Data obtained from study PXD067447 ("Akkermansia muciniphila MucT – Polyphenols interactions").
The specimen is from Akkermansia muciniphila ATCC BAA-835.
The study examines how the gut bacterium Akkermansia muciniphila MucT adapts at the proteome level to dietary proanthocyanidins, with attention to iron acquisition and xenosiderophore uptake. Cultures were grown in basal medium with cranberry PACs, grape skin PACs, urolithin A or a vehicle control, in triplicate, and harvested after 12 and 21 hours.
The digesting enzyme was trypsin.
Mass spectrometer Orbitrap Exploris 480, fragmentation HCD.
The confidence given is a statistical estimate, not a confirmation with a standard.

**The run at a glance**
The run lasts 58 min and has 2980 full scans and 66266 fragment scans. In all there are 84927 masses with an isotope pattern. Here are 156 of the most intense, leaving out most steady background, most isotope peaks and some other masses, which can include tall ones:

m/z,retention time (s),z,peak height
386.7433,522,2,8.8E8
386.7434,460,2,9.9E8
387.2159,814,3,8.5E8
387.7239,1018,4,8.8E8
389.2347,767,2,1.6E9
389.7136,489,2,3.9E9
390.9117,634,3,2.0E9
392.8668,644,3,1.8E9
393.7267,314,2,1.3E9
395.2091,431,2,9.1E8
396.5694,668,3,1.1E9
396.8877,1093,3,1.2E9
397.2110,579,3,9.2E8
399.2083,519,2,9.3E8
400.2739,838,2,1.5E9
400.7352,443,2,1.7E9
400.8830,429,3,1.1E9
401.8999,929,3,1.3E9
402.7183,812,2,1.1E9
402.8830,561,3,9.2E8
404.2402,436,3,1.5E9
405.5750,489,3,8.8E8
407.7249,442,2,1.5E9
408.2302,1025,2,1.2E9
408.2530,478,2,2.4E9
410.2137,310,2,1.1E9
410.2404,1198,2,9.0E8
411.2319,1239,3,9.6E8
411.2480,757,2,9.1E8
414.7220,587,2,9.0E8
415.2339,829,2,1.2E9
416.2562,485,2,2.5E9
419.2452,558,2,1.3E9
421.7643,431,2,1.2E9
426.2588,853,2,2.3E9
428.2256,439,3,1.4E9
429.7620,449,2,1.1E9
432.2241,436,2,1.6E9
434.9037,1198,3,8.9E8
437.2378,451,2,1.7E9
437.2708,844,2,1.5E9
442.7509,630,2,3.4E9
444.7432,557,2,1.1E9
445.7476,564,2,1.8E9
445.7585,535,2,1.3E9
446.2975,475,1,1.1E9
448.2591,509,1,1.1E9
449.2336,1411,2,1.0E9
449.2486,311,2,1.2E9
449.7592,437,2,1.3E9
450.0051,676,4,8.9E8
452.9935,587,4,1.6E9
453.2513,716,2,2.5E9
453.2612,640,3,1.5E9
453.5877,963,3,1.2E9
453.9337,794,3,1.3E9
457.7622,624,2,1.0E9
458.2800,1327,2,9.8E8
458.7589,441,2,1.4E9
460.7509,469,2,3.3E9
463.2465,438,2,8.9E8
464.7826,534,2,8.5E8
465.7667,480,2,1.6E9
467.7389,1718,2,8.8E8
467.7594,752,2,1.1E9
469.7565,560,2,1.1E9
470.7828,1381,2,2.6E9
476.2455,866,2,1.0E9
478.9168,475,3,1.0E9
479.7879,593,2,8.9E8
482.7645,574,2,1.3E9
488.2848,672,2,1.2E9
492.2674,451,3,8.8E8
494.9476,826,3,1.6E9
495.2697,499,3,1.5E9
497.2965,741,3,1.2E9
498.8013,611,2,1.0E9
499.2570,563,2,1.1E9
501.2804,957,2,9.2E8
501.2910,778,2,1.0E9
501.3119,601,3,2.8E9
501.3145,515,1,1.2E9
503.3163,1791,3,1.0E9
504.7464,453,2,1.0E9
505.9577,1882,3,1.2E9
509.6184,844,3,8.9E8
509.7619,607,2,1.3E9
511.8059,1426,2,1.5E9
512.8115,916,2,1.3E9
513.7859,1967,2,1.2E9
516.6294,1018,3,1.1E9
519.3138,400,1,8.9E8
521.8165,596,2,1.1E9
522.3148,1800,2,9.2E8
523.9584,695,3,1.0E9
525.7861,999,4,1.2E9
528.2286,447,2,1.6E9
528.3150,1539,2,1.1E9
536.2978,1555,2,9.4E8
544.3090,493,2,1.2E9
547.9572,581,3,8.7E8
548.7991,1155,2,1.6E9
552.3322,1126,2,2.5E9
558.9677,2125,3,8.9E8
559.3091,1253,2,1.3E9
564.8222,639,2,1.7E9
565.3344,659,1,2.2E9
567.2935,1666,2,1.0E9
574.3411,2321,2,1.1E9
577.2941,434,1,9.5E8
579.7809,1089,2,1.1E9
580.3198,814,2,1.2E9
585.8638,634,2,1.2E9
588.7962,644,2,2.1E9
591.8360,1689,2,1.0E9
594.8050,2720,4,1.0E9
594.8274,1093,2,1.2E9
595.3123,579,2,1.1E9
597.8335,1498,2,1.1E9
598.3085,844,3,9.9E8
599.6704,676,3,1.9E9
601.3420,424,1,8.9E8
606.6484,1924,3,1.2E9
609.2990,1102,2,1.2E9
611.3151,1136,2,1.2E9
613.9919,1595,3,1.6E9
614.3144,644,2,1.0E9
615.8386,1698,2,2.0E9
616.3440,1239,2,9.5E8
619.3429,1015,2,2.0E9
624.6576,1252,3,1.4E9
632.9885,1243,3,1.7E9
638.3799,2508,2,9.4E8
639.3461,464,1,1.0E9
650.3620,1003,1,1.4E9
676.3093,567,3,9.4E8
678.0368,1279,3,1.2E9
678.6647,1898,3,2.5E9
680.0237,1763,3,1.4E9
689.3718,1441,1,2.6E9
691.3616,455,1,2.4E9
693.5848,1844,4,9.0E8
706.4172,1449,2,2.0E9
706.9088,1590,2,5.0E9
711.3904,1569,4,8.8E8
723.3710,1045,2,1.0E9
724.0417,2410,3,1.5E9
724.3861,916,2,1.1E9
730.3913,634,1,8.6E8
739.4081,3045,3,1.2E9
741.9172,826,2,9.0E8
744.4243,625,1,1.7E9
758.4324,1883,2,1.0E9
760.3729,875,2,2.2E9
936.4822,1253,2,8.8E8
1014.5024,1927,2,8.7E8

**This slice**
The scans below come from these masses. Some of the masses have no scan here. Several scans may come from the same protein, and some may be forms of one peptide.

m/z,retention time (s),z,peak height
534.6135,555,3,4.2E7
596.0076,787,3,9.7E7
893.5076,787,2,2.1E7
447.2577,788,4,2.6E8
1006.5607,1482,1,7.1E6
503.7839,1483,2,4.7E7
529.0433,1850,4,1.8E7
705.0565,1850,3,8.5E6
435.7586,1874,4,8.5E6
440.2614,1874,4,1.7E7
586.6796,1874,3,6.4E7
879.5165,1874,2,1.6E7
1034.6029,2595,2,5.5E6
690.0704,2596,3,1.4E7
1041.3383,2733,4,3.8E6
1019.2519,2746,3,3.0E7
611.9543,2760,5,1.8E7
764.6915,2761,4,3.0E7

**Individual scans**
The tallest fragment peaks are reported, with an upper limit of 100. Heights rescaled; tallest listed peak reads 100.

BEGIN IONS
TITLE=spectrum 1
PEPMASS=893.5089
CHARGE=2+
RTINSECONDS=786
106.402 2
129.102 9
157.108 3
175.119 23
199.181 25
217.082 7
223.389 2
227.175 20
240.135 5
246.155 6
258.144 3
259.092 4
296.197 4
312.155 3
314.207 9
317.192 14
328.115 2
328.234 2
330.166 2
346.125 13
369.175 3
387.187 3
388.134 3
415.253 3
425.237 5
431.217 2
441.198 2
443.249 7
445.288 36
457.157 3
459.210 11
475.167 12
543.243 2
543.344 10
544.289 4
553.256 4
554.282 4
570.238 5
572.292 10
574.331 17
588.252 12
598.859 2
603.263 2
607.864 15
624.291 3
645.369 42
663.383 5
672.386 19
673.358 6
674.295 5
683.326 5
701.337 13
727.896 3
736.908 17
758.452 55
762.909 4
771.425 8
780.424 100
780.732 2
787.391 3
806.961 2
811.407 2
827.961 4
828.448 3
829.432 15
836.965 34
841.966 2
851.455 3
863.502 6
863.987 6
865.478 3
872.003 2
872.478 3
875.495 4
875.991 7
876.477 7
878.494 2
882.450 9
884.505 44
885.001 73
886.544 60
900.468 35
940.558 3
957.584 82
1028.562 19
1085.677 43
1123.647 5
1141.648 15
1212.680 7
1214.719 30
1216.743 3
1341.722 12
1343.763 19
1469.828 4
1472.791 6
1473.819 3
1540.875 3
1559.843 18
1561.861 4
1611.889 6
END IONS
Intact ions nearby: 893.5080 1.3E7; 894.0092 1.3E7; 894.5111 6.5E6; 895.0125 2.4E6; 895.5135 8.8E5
Peptide call: ILSEEEKAKLAEKAAR
Probability correct: 99%
Source protein: Methionine--tRNA ligase (Amuc_2103, B2UPN4)
Explained peaks:
175.12 → y(1)
246.16 → y(2)
317.19 → y(3)
445.29 → y(4)
574.33 → y(5)
645.37 → y(6)
758.45 → y(7)
886.54 → y(8)
957.58 → y(9)
1085.68 → y(10)
543.34 → y(10)++
1214.72 → y(11)
607.86 → y(11)++
1343.76 → y(12)
672.39 → y(12)++
1472.79 → y(13)
736.91 → y(13)++
1559.84 → y(14)
780.42 → y(14)++
836.97 → y(15)++
227.18 → b(2)
314.21 → b(3)
443.25 → b(4)
572.29 → b(5)
701.34 → b(6)
829.43 → b(7)
900.47 → b(8)
1028.56 → b(9)
1141.65 → b(10)
1212.68 → b(11)
1341.72 → b(12)
1469.83 → b(13)
1540.88 → b(14)
1611.89 → b(15)
157.11 → y(1)-H2O
940.56 → y(9)-NH3
598.86 → y(11)-H2O++
663.38 → y(12)-H2O++
727.90 → y(13)-H2O++
771.43 → y(14)-H2O++
827.96 → y(15)-H2O++
828.45 → y(15)-NH3++
296.20 → b(3)-H2O
425.24 → b(4)-H2O
554.28 → b(5)-H2O
683.33 → b(6)-H2O
882.45 → b(8)-H2O
1123.65 → b(10)-H2O
199.18 → a(2)
415.25 → a(4)
872.48 → a(8)
884.51 → parent-H2O++
885.00 → parent-NH3++
217.08 → SE internal
240.14 → EK-H2O internal
258.14 → EK internal
259.09 → EE internal
312.16 → LSE-H2O internal
328.12 → SEE-H2O internal
328.23 → KAK internal
330.17 → LSE internal
346.13 → SEE internal
369.18 → EEK-H2O internal
387.19 → EEK internal
388.13 → EEE internal
459.21 → LSEE internal
475.17 → SEEE internal

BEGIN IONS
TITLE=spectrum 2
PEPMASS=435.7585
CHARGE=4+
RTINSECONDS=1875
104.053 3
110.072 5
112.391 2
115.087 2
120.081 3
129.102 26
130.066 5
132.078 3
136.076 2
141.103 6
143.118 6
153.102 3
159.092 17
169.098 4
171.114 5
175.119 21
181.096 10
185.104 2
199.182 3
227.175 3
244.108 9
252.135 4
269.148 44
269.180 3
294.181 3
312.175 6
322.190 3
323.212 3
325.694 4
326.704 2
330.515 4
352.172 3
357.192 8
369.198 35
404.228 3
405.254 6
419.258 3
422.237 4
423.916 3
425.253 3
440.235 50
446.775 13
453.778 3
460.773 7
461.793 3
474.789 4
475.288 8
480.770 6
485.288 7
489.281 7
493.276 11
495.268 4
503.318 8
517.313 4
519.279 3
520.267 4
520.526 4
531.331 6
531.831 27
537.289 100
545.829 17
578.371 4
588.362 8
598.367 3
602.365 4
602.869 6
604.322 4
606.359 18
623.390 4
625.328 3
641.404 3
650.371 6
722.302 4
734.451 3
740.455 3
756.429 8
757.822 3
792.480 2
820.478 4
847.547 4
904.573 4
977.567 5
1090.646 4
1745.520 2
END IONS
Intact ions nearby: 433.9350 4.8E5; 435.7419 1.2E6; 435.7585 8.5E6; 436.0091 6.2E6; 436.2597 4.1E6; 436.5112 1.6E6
Peptide call: GLT[Dehydrated]PAALKWGILPAGHR
Probability correct: 85%
Source protein: Methionine--tRNA ligase (Amuc_2103, B2UPN4)
Explained peaks:
175.12 → y(1)
312.18 → y(2)
369.20 → y(3)
185.10 → y(3)++
440.24 → y(4)
537.29 → y(5)
269.15 → y(5)++
650.37 → y(6)
325.69 → y(6)++
820.48 → y(8)
171.11 → b(2)
422.24 → b(5)
493.28 → b(6)
606.36 → b(7)
734.45 → b(8)
460.77 → b(9)++
977.57 → b(10)
489.28 → b(10)++
1090.65 → b(11)
545.83 → b(11)++
602.37 → b(12)++
352.17 → y(3)-NH3
520.27 → y(5)-NH3
495.27 → y(9)-NH3++
153.10 → b(2)-H2O
404.23 → b(5)-H2O
480.77 → b(10)-NH3++
143.12 → a(2)
141.10 → PA-CO internal
169.10 → PA internal
181.10 → T[Dehydrated]P internal
199.18 → IL-CO internal
227.18 → IL internal
244.11 → WG internal
252.14 → T[Dehydrated]PA internal
294.18 → LT[Dehydrated]P internal
357.19 → WGI internal
485.29 → LKWG internal
110.07 → immonium H
159.09 → immonium W
602.87 → b(12)++ iso1

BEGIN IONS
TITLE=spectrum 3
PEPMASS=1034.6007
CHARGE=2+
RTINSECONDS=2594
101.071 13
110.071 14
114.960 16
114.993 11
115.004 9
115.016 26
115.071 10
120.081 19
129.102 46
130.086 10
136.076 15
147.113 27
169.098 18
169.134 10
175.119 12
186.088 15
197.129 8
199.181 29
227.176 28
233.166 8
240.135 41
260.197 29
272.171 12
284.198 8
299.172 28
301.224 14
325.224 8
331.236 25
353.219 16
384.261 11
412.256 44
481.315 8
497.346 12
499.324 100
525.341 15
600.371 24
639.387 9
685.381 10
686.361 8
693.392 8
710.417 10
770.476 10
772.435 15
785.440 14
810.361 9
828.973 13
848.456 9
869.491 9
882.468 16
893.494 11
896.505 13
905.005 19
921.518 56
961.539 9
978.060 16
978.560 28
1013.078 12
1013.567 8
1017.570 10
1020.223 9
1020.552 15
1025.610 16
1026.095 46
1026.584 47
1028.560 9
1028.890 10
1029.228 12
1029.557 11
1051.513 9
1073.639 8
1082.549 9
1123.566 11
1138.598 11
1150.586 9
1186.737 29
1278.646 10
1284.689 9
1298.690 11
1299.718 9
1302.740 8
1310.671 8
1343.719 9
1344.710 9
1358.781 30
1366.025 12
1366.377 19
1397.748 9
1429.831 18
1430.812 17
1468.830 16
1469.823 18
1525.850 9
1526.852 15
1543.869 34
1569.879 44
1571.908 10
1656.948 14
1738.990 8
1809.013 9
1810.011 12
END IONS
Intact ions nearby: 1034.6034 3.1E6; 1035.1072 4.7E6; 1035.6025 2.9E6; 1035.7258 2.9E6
Peptide call: ILGQLNAGDLFRGLTPAALK
Probability correct: 99%
Source protein: Methionine--tRNA ligase (Amuc_2103, B2UPN4)
Explained peaks:
147.11 → y(1)
260.20 → y(2)
331.24 → y(3)
499.32 → y(5)
600.37 → y(6)
770.48 → y(8)
1073.64 → y(10)
1186.74 → y(11)
1358.78 → y(13)
1429.83 → y(14)
1543.87 → y(15)
772.44 → y(15)++
1656.95 → y(16)
828.97 → y(16)++
921.52 → y(18)++
978.06 → y(19)++
227.18 → b(2)
284.20 → b(3)
412.26 → b(4)
525.34 → b(5)
639.39 → b(6)
710.42 → b(7)
882.47 → b(9)
1468.83 → b(14)
1569.88 → b(15)
785.44 → b(15)++
869.49 → b(17)++
1809.01 → b(18)
905.01 → b(18)++
961.54 → b(19)++
129.10 → y(1)-H2O
130.09 → y(1)-NH3
384.26 → y(4)-H2O
1525.85 → y(15)-H2O
1526.85 → y(15)-NH3
693.39 → b(7)-NH3
896.51 → b(18)-NH3++
199.18 → a(2)
497.35 → a(5)
1025.61 → parent-H2O++
1026.10 → parent-NH3++
169.10 → PA internal
186.09 → GQ internal
240.14 → PAA internal
299.17 → LGQ internal
353.22 → PAAL internal
101.07 → immonium Q
120.08 → immonium F
978.56 → y(19)++ iso1
1469.82 → b(14) iso1
1810.01 → b(18) iso1

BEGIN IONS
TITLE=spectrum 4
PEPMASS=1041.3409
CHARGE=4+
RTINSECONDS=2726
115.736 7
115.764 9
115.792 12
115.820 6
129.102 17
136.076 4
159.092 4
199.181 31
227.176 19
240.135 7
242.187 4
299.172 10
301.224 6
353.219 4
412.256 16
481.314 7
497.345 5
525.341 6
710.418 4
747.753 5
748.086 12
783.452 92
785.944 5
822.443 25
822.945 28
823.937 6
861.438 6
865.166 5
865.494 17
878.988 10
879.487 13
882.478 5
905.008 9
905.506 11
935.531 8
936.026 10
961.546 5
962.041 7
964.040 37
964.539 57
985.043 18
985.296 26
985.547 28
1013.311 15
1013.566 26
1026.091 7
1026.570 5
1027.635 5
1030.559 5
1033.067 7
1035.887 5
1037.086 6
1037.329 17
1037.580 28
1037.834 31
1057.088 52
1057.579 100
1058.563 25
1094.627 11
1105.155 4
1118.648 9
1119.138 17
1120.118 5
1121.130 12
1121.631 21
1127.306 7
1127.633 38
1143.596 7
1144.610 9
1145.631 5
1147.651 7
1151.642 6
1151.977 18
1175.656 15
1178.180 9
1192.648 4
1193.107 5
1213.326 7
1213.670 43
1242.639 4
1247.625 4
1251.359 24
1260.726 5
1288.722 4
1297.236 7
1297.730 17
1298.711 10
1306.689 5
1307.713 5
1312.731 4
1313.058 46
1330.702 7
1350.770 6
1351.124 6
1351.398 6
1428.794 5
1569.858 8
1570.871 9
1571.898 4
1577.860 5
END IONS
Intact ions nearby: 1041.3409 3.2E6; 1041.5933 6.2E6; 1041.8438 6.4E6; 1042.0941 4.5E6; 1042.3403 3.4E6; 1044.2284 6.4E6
Against scan 3, the neutral mass is about 2094.15 Da heavier. Shared peaks include that scan's b(2), b(4), b(5), b(7), b(9), b(15), b(18)++ and b(19)++.
Peptide call: ILGQLNAGDLFRGLTPAALKWGILPAGHRINDPAPVFPR
Probability correct: 90%
Source protein: Methionine--tRNA ligase (Amuc_2103, B2UPN4)
Explained peaks:
783.45 → y(7)
822.44 → y(15)++
878.99 → y(16)++
935.53 → y(17)++
964.04 → y(18)++
1057.09 → y(19)++
1121.13 → y(20)++
747.75 → y(20)+++
1297.24 → y(24)++
865.17 → y(24)+++
1151.64 → y(32)+++
1213.33 → y(34)+++
1312.73 → y(37)+++
227.18 → b(2)
412.26 → b(4)
525.34 → b(5)
710.42 → b(7)
882.48 → b(9)
1298.71 → b(12)
1569.86 → b(15)
905.01 → b(18)++
961.55 → b(19)++
1118.65 → b(21)++
1127.31 → b(32)+++
1297.73 → b(37)+++
1288.72 → y(24)-NH3++
199.18 → a(2)
497.35 → a(5)
1037.09 → parent-NH3++++
240.14 → PAA internal
299.17 → LGQ internal
353.22 → PAAL internal
481.31 → PAALK internal
159.09 → immonium W
748.09 → y(20)+++ iso1
822.95 → y(15)++ iso1
879.49 → y(16)++ iso1
905.51 → b(18)++ iso1
936.03 → y(17)++ iso1
962.04 → b(19)++ iso1
964.54 → y(18)++ iso1
1037.33 → parent-NH3++++ iso1
1037.58 → parent-NH3++++ iso2
1037.83 → parent-NH3++++ iso3
1121.63 → y(20)++ iso1
1151.98 → y(32)+++ iso1
1570.87 → b(15) iso1

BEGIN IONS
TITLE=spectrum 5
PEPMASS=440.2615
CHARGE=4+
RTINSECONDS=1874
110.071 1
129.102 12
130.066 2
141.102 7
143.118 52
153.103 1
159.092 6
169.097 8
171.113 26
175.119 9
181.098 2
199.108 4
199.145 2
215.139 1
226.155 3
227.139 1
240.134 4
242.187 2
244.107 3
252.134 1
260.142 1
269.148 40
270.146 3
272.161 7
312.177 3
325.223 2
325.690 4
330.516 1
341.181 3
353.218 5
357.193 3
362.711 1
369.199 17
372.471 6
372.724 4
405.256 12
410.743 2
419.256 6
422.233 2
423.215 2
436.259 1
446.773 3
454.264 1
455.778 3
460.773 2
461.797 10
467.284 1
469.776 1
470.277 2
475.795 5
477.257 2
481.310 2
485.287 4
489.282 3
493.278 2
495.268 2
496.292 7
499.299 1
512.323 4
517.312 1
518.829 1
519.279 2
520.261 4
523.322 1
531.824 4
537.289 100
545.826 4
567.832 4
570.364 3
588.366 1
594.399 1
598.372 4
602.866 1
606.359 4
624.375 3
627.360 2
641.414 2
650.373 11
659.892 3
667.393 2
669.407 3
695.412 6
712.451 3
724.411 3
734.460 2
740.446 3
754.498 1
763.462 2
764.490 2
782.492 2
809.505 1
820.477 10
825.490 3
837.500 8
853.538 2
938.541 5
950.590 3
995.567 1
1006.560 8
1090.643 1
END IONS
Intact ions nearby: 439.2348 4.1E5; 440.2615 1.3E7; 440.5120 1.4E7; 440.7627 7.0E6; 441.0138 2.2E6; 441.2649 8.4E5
Relative to scan 2, the neutral mass is about 18.01 Da heavier. The peaks in common include scan 2's y(1), y(2), y(3), y(5), y(5)++, y(6), y(6)++ and y(8). Shifted by that mass, divided by the ion's charge: that scan's b(7) to 624.38, b(9)++ to 469.78, b(10) to 995.57.
Peptide call: GLTPAALKWGILPAGHR
Probability correct: 99%
Source protein: Methionine--tRNA ligase (Amuc_2103, B2UPN4)
Explained peaks:
175.12 → y(1)
312.18 → y(2)
369.20 → y(3)
537.29 → y(5)
269.15 → y(5)++
650.37 → y(6)
325.69 → y(6)++
763.46 → y(7)
820.48 → y(8)
410.74 → y(8)++
1006.56 → y(9)
567.83 → y(10)++
496.29 → y(14)+++
372.47 → y(14)++++
171.11 → b(2)
272.16 → b(3)
624.38 → b(7)
938.54 → b(9)
469.78 → b(9)++
995.57 → b(10)
659.89 → b(13)++
695.41 → b(14)++
423.22 → y(4)-NH3
520.26 → y(5)-NH3
495.27 → y(9)-NH3++
153.10 → b(2)-H2O
493.28 → b(6)-H2O
606.36 → b(7)-H2O
734.46 → b(8)-H2O
460.77 → b(9)-H2O++
489.28 → b(10)-H2O++
1090.64 → b(11)-H2O
545.83 → b(11)-H2O++
143.12 → a(2)
141.10 → PA-CO internal
169.10 → PA internal
181.10 → TP-H2O internal
199.11 → TP internal
215.14 → LT internal
240.13 → PAA internal
242.19 → LK internal
244.11 → WG internal
252.13 → TPA-H2O internal
270.15 → TPA internal
341.18 → TPAA internal
353.22 → PAAL internal
357.19 → WGI internal
470.28 → WGIL internal
481.31 → PAALK internal
485.29 → LKWG internal
499.30 → ALKW internal
667.39 → PAALKW internal
110.07 → immonium H
159.09 → immonium W
372.72 → y(14)++++ iso1

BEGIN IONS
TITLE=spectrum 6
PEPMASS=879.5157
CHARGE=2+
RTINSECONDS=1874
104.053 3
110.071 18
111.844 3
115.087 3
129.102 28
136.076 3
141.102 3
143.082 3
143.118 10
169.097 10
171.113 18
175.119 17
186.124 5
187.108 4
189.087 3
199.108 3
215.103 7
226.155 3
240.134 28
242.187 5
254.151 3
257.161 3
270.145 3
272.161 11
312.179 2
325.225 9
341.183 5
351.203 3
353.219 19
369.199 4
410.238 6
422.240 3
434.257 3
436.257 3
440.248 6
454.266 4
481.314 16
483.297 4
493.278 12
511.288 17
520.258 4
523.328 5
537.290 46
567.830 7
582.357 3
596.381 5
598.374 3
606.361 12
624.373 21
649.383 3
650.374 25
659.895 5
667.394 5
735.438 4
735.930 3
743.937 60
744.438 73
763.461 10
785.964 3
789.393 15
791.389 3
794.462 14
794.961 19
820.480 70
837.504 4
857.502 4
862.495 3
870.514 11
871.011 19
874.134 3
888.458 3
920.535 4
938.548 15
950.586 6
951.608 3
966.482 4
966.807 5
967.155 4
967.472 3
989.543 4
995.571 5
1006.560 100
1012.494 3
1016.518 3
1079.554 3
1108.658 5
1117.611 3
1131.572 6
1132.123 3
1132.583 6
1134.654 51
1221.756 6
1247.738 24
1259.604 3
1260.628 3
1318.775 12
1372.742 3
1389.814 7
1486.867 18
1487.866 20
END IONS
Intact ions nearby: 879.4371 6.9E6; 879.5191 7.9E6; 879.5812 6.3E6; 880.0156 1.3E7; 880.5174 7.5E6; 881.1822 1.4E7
The same neutral mass as scan 5, in a different charge state and at about the same time. The peaks in common include that scan's y(2), y(3), y(5), y(6), y(7), y(8), y(9) and y(10)++.
Peptide call: GLTPAALKWGILPAGHR
Probability correct: 99%
Source protein: Methionine--tRNA ligase (Amuc_2103, B2UPN4)
Explained peaks:
175.12 → y(1)
312.18 → y(2)
369.20 → y(3)
537.29 → y(5)
650.37 → y(6)
763.46 → y(7)
820.48 → y(8)
1006.56 → y(9)
1134.65 → y(10)
567.83 → y(10)++
1247.74 → y(11)
1486.87 → y(14)
743.94 → y(14)++
794.46 → y(15)++
171.11 → b(2)
272.16 → b(3)
440.25 → b(5)
511.29 → b(6)
624.37 → b(7)
938.55 → b(9)
995.57 → b(10)
1108.66 → b(11)
659.90 → b(13)++
520.26 → y(5)-NH3
254.15 → b(3)-H2O
351.20 → b(4)-H2O
422.24 → b(5)-H2O
493.28 → b(6)-H2O
606.36 → b(7)-H2O
735.44 → b(8)-NH3
920.54 → b(9)-H2O
143.12 → a(2)
483.30 → a(6)
596.38 → a(7)
870.51 → parent-H2O++
115.09 → AA-CO internal
141.10 → PA-CO internal
143.08 → AA internal
169.10 → PA internal
199.11 → TP internal
240.13 → PAA internal
242.19 → LK internal
270.15 → TPA internal
341.18 → TPAA internal
353.22 → PAAL internal
481.31 → PAALK internal
667.39 → PAALKW internal
110.07 → immonium H
744.44 → y(14)++ iso1
794.96 → y(15)++ iso1
871.01 → parent-H2O++ iso1
1487.87 → y(14) iso1

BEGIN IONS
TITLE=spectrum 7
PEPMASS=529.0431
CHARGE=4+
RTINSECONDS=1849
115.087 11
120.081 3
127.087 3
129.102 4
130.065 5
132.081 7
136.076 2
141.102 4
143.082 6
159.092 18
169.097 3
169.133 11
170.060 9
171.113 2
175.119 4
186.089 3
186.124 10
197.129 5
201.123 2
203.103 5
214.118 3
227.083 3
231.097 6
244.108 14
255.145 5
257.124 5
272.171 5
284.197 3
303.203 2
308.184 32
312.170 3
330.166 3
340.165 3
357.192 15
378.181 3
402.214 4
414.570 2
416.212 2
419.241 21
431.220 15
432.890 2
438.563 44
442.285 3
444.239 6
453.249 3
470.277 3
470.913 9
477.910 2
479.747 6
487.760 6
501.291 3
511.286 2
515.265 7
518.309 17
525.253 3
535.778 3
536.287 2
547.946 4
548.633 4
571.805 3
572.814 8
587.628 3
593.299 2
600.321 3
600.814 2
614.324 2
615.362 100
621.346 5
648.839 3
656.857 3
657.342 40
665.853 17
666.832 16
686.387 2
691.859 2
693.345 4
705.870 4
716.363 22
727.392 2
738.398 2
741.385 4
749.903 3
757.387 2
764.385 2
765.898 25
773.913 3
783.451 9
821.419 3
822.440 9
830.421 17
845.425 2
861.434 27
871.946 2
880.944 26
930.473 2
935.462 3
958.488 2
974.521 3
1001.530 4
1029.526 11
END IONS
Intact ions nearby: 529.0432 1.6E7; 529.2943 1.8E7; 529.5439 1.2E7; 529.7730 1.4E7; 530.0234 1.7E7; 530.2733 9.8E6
Against scan 4, the neutral mass is about 2049.19 Da lighter. Shared peaks include scan 4's y(7) and y(15)++. Moved by the same mass, divided by the ion's charge: scan 4's b(32)+++ to 444.24 (b(12)+++ here).
Peptide call: WGILPAGHRINDPAPVFPR
Probability correct: 99%
Source protein: Methionine--tRNA ligase (Amuc_2103, B2UPN4)
Explained peaks:
175.12 → y(1)
272.17 → y(2)
419.24 → y(3)
518.31 → y(4)
615.36 → y(5)
308.18 → y(5)++
783.45 → y(7)
738.40 → y(13)++
773.91 → y(14)++
822.44 → y(15)++
548.63 → y(15)+++
244.11 → b(2)
357.19 → b(3)
470.28 → b(4)
665.85 → b(12)++
444.24 → b(12)+++
749.90 → b(14)++
255.15 → y(2)-NH3
402.21 → y(3)-NH3
657.34 → b(12)-NH3++
705.87 → b(13)-NH3++
741.39 → b(14)-NH3++
442.29 → a(4)
141.10 → PA-CO internal
169.10 → PA internal
169.13 → PV-CO internal
171.11 → GI internal
197.13 → PV internal
284.20 → GIL internal
120.08 → immonium F
159.09 → immonium W

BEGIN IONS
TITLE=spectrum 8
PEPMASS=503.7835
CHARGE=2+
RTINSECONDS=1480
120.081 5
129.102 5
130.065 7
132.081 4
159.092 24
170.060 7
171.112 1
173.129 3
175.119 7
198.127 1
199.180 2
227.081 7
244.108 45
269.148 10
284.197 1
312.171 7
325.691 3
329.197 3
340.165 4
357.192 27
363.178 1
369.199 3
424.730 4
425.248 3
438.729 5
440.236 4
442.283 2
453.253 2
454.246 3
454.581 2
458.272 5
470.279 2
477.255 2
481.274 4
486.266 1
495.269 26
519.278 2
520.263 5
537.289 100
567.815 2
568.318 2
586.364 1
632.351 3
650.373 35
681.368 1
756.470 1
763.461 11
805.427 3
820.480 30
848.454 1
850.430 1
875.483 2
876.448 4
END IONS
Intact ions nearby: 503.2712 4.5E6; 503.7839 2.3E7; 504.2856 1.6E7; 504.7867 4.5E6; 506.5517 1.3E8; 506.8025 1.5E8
Against scan 6, this peptide measures about 751.46 Da lighter. Recurring here: that scan's y(1), y(3), y(5), y(6), y(7) and y(8). Shifted by that mass: that scan's b(10) to 244.11 (b(2) here), b(11) to 357.19 (b(3) here).
Peptide call: WGILPAGHR
Probability correct: 99%
Source protein: Methionine--tRNA ligase (Amuc_2103, B2UPN4)
Explained peaks:
175.12 → y(1)
369.20 → y(3)
440.24 → y(4)
537.29 → y(5)
269.15 → y(5)++
650.37 → y(6)
325.69 → y(6)++
763.46 → y(7)
820.48 → y(8)
244.11 → b(2)
357.19 → b(3)
470.28 → b(4)
520.26 → y(5)-NH3
329.20 → a(3)
442.28 → a(4)
495.27 → parent-NH3++
171.11 → GI internal
284.20 → GIL internal
363.18 → PAGH internal
159.09 → immonium W

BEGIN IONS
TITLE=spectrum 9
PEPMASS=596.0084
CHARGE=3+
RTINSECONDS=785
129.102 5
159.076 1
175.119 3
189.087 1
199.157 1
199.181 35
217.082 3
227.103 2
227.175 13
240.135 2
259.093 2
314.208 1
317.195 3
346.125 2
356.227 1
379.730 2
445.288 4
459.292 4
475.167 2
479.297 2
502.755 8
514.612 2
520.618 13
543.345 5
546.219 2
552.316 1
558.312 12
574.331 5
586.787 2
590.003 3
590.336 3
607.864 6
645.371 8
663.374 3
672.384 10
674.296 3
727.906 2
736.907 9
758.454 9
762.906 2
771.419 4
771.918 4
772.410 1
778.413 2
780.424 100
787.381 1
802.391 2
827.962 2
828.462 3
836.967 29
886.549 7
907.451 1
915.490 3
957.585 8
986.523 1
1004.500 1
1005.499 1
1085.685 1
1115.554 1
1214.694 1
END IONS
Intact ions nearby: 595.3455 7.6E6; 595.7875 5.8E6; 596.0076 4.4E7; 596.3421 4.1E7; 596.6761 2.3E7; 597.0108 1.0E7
Same neutral mass as scan 1, in a different charge state and at about the same time. Recurring here: that scan's y(9), y(10), y(10)++, y(11)++, y(12)++, y(13)++, y(14)++ and y(15)++.
Peptide call: ILSEEEKAKLAEKAAR
Probability correct: 99%
Source protein: Methionine--tRNA ligase (Amuc_2103, B2UPN4)
Explained peaks:
175.12 → y(1)
317.20 → y(3)
445.29 → y(4)
574.33 → y(5)
645.37 → y(6)
758.45 → y(7)
379.73 → y(7)++
886.55 → y(8)
957.59 → y(9)
479.30 → y(9)++
1085.69 → y(10)
543.35 → y(10)++
607.86 → y(11)++
672.38 → y(12)++
736.91 → y(13)++
780.42 → y(14)++
520.62 → y(14)+++
836.97 → y(15)++
558.31 → y(15)+++
227.18 → b(2)
314.21 → b(3)
663.37 → y(12)-H2O++
727.91 → y(13)-H2O++
771.42 → y(14)-H2O++
771.92 → y(14)-NH3++
827.96 → y(15)-H2O++
199.18 → a(2)
590.00 → parent-H2O+++
590.34 → parent-NH3+++
189.09 → SE-CO internal
217.08 → SE internal
259.09 → EE internal
346.13 → SEE internal
475.17 → SEEE internal
828.46 → y(15)-H2O++ iso1
Likely also present: DAPEGFDPSKK, 2+, precursor 595.79. Ions: y(4) 459.29, y(7) 778.41, y(8) 907.45, y(9) 1004.50

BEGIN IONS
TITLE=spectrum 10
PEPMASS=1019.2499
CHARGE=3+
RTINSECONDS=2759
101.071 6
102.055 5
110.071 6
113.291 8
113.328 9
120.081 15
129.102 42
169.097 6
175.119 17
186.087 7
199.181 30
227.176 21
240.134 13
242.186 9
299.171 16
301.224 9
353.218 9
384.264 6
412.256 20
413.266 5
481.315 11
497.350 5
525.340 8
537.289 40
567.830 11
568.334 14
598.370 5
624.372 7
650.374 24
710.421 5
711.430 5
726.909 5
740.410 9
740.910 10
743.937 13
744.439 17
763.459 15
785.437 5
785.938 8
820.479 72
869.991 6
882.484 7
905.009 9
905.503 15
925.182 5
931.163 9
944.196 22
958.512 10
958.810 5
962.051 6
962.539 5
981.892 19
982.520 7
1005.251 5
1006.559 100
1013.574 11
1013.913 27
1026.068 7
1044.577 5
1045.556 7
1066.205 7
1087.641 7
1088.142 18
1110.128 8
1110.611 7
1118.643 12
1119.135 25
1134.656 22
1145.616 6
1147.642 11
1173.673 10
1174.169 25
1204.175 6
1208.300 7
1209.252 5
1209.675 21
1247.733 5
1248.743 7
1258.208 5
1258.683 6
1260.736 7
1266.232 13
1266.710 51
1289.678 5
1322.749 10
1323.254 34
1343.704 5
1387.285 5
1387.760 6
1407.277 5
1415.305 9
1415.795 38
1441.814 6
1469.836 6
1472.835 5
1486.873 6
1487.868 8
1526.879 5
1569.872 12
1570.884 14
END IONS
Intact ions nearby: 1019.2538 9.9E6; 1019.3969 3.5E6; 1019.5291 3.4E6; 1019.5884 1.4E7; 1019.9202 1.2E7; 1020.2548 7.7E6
Relative to scan 3, the neutral mass is about 987.54 Da heavier. Recurring here: scan 3's b(2), b(4), b(5), b(7), b(15), b(15)++ and b(18)++. Moved by the same mass, divided by the ion's charge: scan 3's y(1) to 1134.66 (y(10) here), y(2) to 1247.73 (y(11) here), y(5) to 1486.87 (y(14) here), y(16)++ to 1322.75 (y(25)++ here).
Peptide call: ILGQLNAGDLFRGLTPAALKWGILPAGHR
Probability correct: 99%
Source protein: Methionine--tRNA ligase (Amuc_2103, B2UPN4)
Explained peaks:
175.12 → y(1)
537.29 → y(5)
650.37 → y(6)
763.46 → y(7)
820.48 → y(8)
1006.56 → y(9)
1134.66 → y(10)
567.83 → y(10)++
1247.73 → y(11)
624.37 → y(11)++
1486.87 → y(14)
743.94 → y(14)++
1087.64 → y(20)++
1173.67 → y(22)++
1322.75 → y(25)++
227.18 → b(2)
412.26 → b(4)
525.34 → b(5)
710.42 → b(7)
1569.87 → b(15)
785.44 → b(15)++
905.01 → b(18)++
1118.64 → b(21)++
1469.84 → y(14)-NH3
1570.88 → y(15)-NH3
1110.13 → b(21)-NH3++
199.18 → a(2)
384.26 → a(4)
1013.57 → parent-NH3+++
169.10 → PA internal
186.09 → GQ internal
240.13 → PAA internal
242.19 → LK internal
299.17 → LGQ internal
353.22 → PAAL internal
481.32 → PAALK internal
101.07 → immonium Q
110.07 → immonium H
120.08 → immonium F
568.33 → y(10)++ iso1
744.44 → y(14)++ iso1
785.94 → b(15)++ iso1
905.50 → b(18)++ iso1
1013.91 → parent-NH3+++ iso1
1088.14 → y(20)++ iso1
1119.14 → b(21)++ iso1
1174.17 → y(22)++ iso1
1248.74 → y(11) iso1
1487.87 → y(14) iso1

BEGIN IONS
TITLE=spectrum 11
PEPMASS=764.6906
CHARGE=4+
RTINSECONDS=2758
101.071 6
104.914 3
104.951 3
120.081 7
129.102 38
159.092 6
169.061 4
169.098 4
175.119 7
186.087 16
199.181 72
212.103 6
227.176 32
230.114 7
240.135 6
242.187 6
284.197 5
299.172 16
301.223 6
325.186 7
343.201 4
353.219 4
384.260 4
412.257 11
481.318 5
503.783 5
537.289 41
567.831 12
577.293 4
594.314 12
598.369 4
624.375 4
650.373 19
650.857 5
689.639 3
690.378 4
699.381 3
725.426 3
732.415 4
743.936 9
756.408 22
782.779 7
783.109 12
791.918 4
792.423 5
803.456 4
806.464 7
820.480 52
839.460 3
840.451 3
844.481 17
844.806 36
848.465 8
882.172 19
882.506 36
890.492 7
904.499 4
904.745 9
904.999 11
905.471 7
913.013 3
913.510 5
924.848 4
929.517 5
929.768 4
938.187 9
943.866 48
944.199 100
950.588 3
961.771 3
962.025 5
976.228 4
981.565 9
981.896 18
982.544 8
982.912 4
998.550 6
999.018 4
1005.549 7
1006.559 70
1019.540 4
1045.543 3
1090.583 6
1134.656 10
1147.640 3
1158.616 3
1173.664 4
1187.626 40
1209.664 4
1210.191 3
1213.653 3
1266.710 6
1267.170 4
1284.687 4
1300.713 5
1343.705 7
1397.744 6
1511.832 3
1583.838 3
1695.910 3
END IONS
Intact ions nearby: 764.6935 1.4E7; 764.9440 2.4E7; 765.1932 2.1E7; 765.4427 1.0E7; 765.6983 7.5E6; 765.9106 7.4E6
The same neutral mass as scan 10, at another charge and at about the same time. Recurring here: scan 10's y(6), y(8), y(9), y(10), y(10)++, y(11)++, y(14)++ and y(22)++.
Peptide call: ILGQLNAGDLFRGLTPAALKWGILPAGHR
Probability correct: 99%
Source protein: Methionine--tRNA ligase (Amuc_2103, B2UPN4)
Explained peaks:
175.12 → y(1)
537.29 → y(5)
650.37 → y(6)
820.48 → y(8)
1006.56 → y(9)
503.78 → y(9)++
1134.66 → y(10)
567.83 → y(10)++
624.38 → y(11)++
743.94 → y(14)++
725.43 → y(20)+++
1173.66 → y(22)++
782.78 → y(22)+++
806.46 → y(23)+++
844.48 → y(24)+++
882.17 → y(25)+++
924.85 → y(26)+++
943.87 → y(27)+++
227.18 → b(2)
284.20 → b(3)
412.26 → b(4)
905.00 → b(18)++
803.46 → y(8)-NH3
199.18 → a(2)
384.26 → a(4)
169.10 → PA internal
186.09 → GQ internal
240.14 → PAA internal
242.19 → LK internal
299.17 → LGQ internal
353.22 → PAAL internal
481.32 → PAALK internal
101.07 → immonium Q
120.08 → immonium F
159.09 → immonium W
783.11 → y(22)+++ iso1
882.51 → y(25)+++ iso1
944.20 → y(27)+++ iso1

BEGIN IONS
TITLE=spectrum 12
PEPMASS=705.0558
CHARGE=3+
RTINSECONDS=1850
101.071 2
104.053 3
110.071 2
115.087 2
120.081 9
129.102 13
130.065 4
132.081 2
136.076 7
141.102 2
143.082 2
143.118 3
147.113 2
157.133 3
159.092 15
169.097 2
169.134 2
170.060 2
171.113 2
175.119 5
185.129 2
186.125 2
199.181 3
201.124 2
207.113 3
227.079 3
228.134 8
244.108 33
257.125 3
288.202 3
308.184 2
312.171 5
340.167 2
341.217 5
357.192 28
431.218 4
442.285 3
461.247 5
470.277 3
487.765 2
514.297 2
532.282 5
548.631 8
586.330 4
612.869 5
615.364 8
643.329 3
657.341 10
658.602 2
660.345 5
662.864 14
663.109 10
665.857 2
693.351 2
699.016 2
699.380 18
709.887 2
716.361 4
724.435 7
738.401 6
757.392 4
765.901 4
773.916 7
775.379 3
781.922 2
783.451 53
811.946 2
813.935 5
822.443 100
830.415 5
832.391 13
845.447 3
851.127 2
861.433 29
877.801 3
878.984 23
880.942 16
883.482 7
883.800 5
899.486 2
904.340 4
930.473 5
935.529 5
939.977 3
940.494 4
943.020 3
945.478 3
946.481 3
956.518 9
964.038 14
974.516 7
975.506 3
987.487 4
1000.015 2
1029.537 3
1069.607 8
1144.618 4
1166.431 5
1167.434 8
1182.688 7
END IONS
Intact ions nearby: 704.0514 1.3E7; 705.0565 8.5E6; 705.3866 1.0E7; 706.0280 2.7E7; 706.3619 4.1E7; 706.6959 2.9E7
The same neutral mass as scan 7, in a different charge state and at about the same time. Shared peaks include scan 7's b(12)++, y(1), y(5), y(5)++, y(7), y(13)++, y(14)++ and y(15)++.
Peptide call: WGILPAGHRINDPAPVFPR
Probability correct: 99%
Source protein: Methionine--tRNA ligase (Amuc_2103, B2UPN4)
Explained peaks:
175.12 → y(1)
615.36 → y(5)
308.18 → y(5)++
783.45 → y(7)
709.89 → y(12)++
738.40 → y(13)++
773.92 → y(14)++
822.44 → y(15)++
878.98 → y(16)++
586.33 → y(16)+++
935.53 → y(17)++
964.04 → y(18)++
244.11 → b(2)
357.19 → b(3)
470.28 → b(4)
665.86 → b(12)++
813.94 → y(15)-NH3++
657.34 → b(12)-NH3++
442.29 → a(4)
699.38 → parent-NH3+++
141.10 → PA-CO internal
143.12 → GI-CO internal
169.10 → PA internal
171.11 → GI internal
228.13 → IN internal
110.07 → immonium H
120.08 → immonium F
159.09 → immonium W

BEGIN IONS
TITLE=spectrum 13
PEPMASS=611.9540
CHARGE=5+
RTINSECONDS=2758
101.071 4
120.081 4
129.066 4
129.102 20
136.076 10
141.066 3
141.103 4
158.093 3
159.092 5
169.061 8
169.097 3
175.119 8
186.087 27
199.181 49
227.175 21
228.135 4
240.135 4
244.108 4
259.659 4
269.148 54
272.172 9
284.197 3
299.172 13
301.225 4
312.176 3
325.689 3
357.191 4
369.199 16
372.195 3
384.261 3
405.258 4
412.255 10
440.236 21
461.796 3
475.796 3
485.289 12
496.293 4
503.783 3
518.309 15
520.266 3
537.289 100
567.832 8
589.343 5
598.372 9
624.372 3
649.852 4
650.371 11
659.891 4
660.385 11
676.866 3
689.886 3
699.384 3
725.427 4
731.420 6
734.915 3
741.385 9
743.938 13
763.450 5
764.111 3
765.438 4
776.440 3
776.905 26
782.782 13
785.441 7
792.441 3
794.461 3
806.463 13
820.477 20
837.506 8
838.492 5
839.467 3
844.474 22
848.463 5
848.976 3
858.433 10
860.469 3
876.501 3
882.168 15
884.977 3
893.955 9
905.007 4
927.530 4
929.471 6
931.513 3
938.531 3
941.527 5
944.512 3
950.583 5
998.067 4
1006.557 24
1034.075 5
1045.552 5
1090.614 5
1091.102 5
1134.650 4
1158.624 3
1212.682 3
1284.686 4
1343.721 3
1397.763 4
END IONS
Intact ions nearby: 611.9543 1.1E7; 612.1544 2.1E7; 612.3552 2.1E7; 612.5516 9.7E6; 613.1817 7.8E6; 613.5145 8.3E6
The same neutral mass as scan 11, in a different charge state and at about the same time. The peaks in common include that scan's y(10)++, y(11)++, y(14)++, y(20)+++, y(22)+++, y(23)+++, y(24)+++ and y(25)+++.
Peptide call: ILGQLNAGDLFRGLTPAALKWGILPAGHR
Probability correct: 99%
Source protein: Methionine--tRNA ligase (Amuc_2103, B2UPN4)
Explained peaks:
175.12 → y(1)
312.18 → y(2)
369.20 → y(3)
440.24 → y(4)
537.29 → y(5)
269.15 → y(5)++
650.37 → y(6)
325.69 → y(6)++
763.45 → y(7)
820.48 → y(8)
1006.56 → y(9)
503.78 → y(9)++
1134.65 → y(10)
567.83 → y(10)++
624.37 → y(11)++
659.89 → y(12)++
743.94 → y(14)++
496.29 → y(14)+++
794.46 → y(15)++
725.43 → y(20)+++
782.78 → y(22)+++
806.46 → y(23)+++
844.47 → y(24)+++
882.17 → y(25)+++
227.18 → b(2)
284.20 → b(3)
412.26 → b(4)
734.92 → b(14)++
785.44 → b(15)++
905.01 → b(18)++
158.09 → y(1)-NH3
520.27 → y(5)-NH3
776.44 → b(15)-H2O++
199.18 → a(2)
384.26 → a(4)
129.07 → AG internal
141.10 → PA-CO internal
169.10 → PA internal
186.09 → GQ internal
228.14 → LN internal
240.14 → PAA internal
244.11 → WG internal
299.17 → LGQ internal
357.19 → WGI internal
485.29 → LKWG internal
101.07 → immonium Q
120.08 → immonium F
159.09 → immonium W
Likely also present: KGADPESVGRLLEEAYAAAPFVR, 4+, precursor 612.33. Ions: y(4) 518.31, y(5) 589.34, y(6) 660.39, y(7) 731.42

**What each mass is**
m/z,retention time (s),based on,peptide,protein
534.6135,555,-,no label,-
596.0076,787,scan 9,ILSEEEKAKLAEKAAR,Methionine--tRNA ligase (B2UPN4)
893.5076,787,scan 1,ILSEEEKAKLAEKAAR,Methionine--tRNA ligase (B2UPN4)
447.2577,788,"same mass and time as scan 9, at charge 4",ILSEEEKAKLAEKAAR,Methionine--tRNA ligase (B2UPN4)
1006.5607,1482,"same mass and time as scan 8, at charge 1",WGILPAGHR,Methionine--tRNA ligase (B2UPN4)
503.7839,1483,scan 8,WGILPAGHR,Methionine--tRNA ligase (B2UPN4)
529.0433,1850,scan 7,WGILPAGHRINDPAPVFPR,Methionine--tRNA ligase (B2UPN4)
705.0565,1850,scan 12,WGILPAGHRINDPAPVFPR,Methionine--tRNA ligase (B2UPN4)
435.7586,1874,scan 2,GLT[Dehydrated]PAALKWGILPAGHR,Methionine--tRNA ligase (B2UPN4)
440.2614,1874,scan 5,GLTPAALKWGILPAGHR,Methionine--tRNA ligase (B2UPN4)
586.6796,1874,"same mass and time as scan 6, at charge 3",GLTPAALKWGILPAGHR,Methionine--tRNA ligase (B2UPN4)
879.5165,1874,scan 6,GLTPAALKWGILPAGHR,Methionine--tRNA ligase (B2UPN4)
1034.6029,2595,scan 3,ILGQLNAGDLFRGLTPAALK,Methionine--tRNA ligase (B2UPN4)
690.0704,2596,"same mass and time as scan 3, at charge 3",ILGQLNAGDLFRGLTPAALK,Methionine--tRNA ligase (B2UPN4)
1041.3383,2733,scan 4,ILGQLNAGDLFRGLTPAALKWGILPAGHRINDPAPVFPR,Methionine--tRNA ligase (B2UPN4)
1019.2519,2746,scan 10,ILGQLNAGDLFRGLTPAALKWGILPAGHR,Methionine--tRNA ligase (B2UPN4)
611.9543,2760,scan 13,ILGQLNAGDLFRGLTPAALKWGILPAGHR,Methionine--tRNA ligase (B2UPN4)
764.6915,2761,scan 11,ILGQLNAGDLFRGLTPAALKWGILPAGHR,Methionine--tRNA ligase (B2UPN4)

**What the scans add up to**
- Scans 1, 2, 3, 4, 5, 6, 7, 8, 9, 10, 11, 12 and 13: 7 peptides of Methionine--tRNA ligase (Amuc_2103, B2UPN4). These scans cover residues 490-544 of its 550 residues.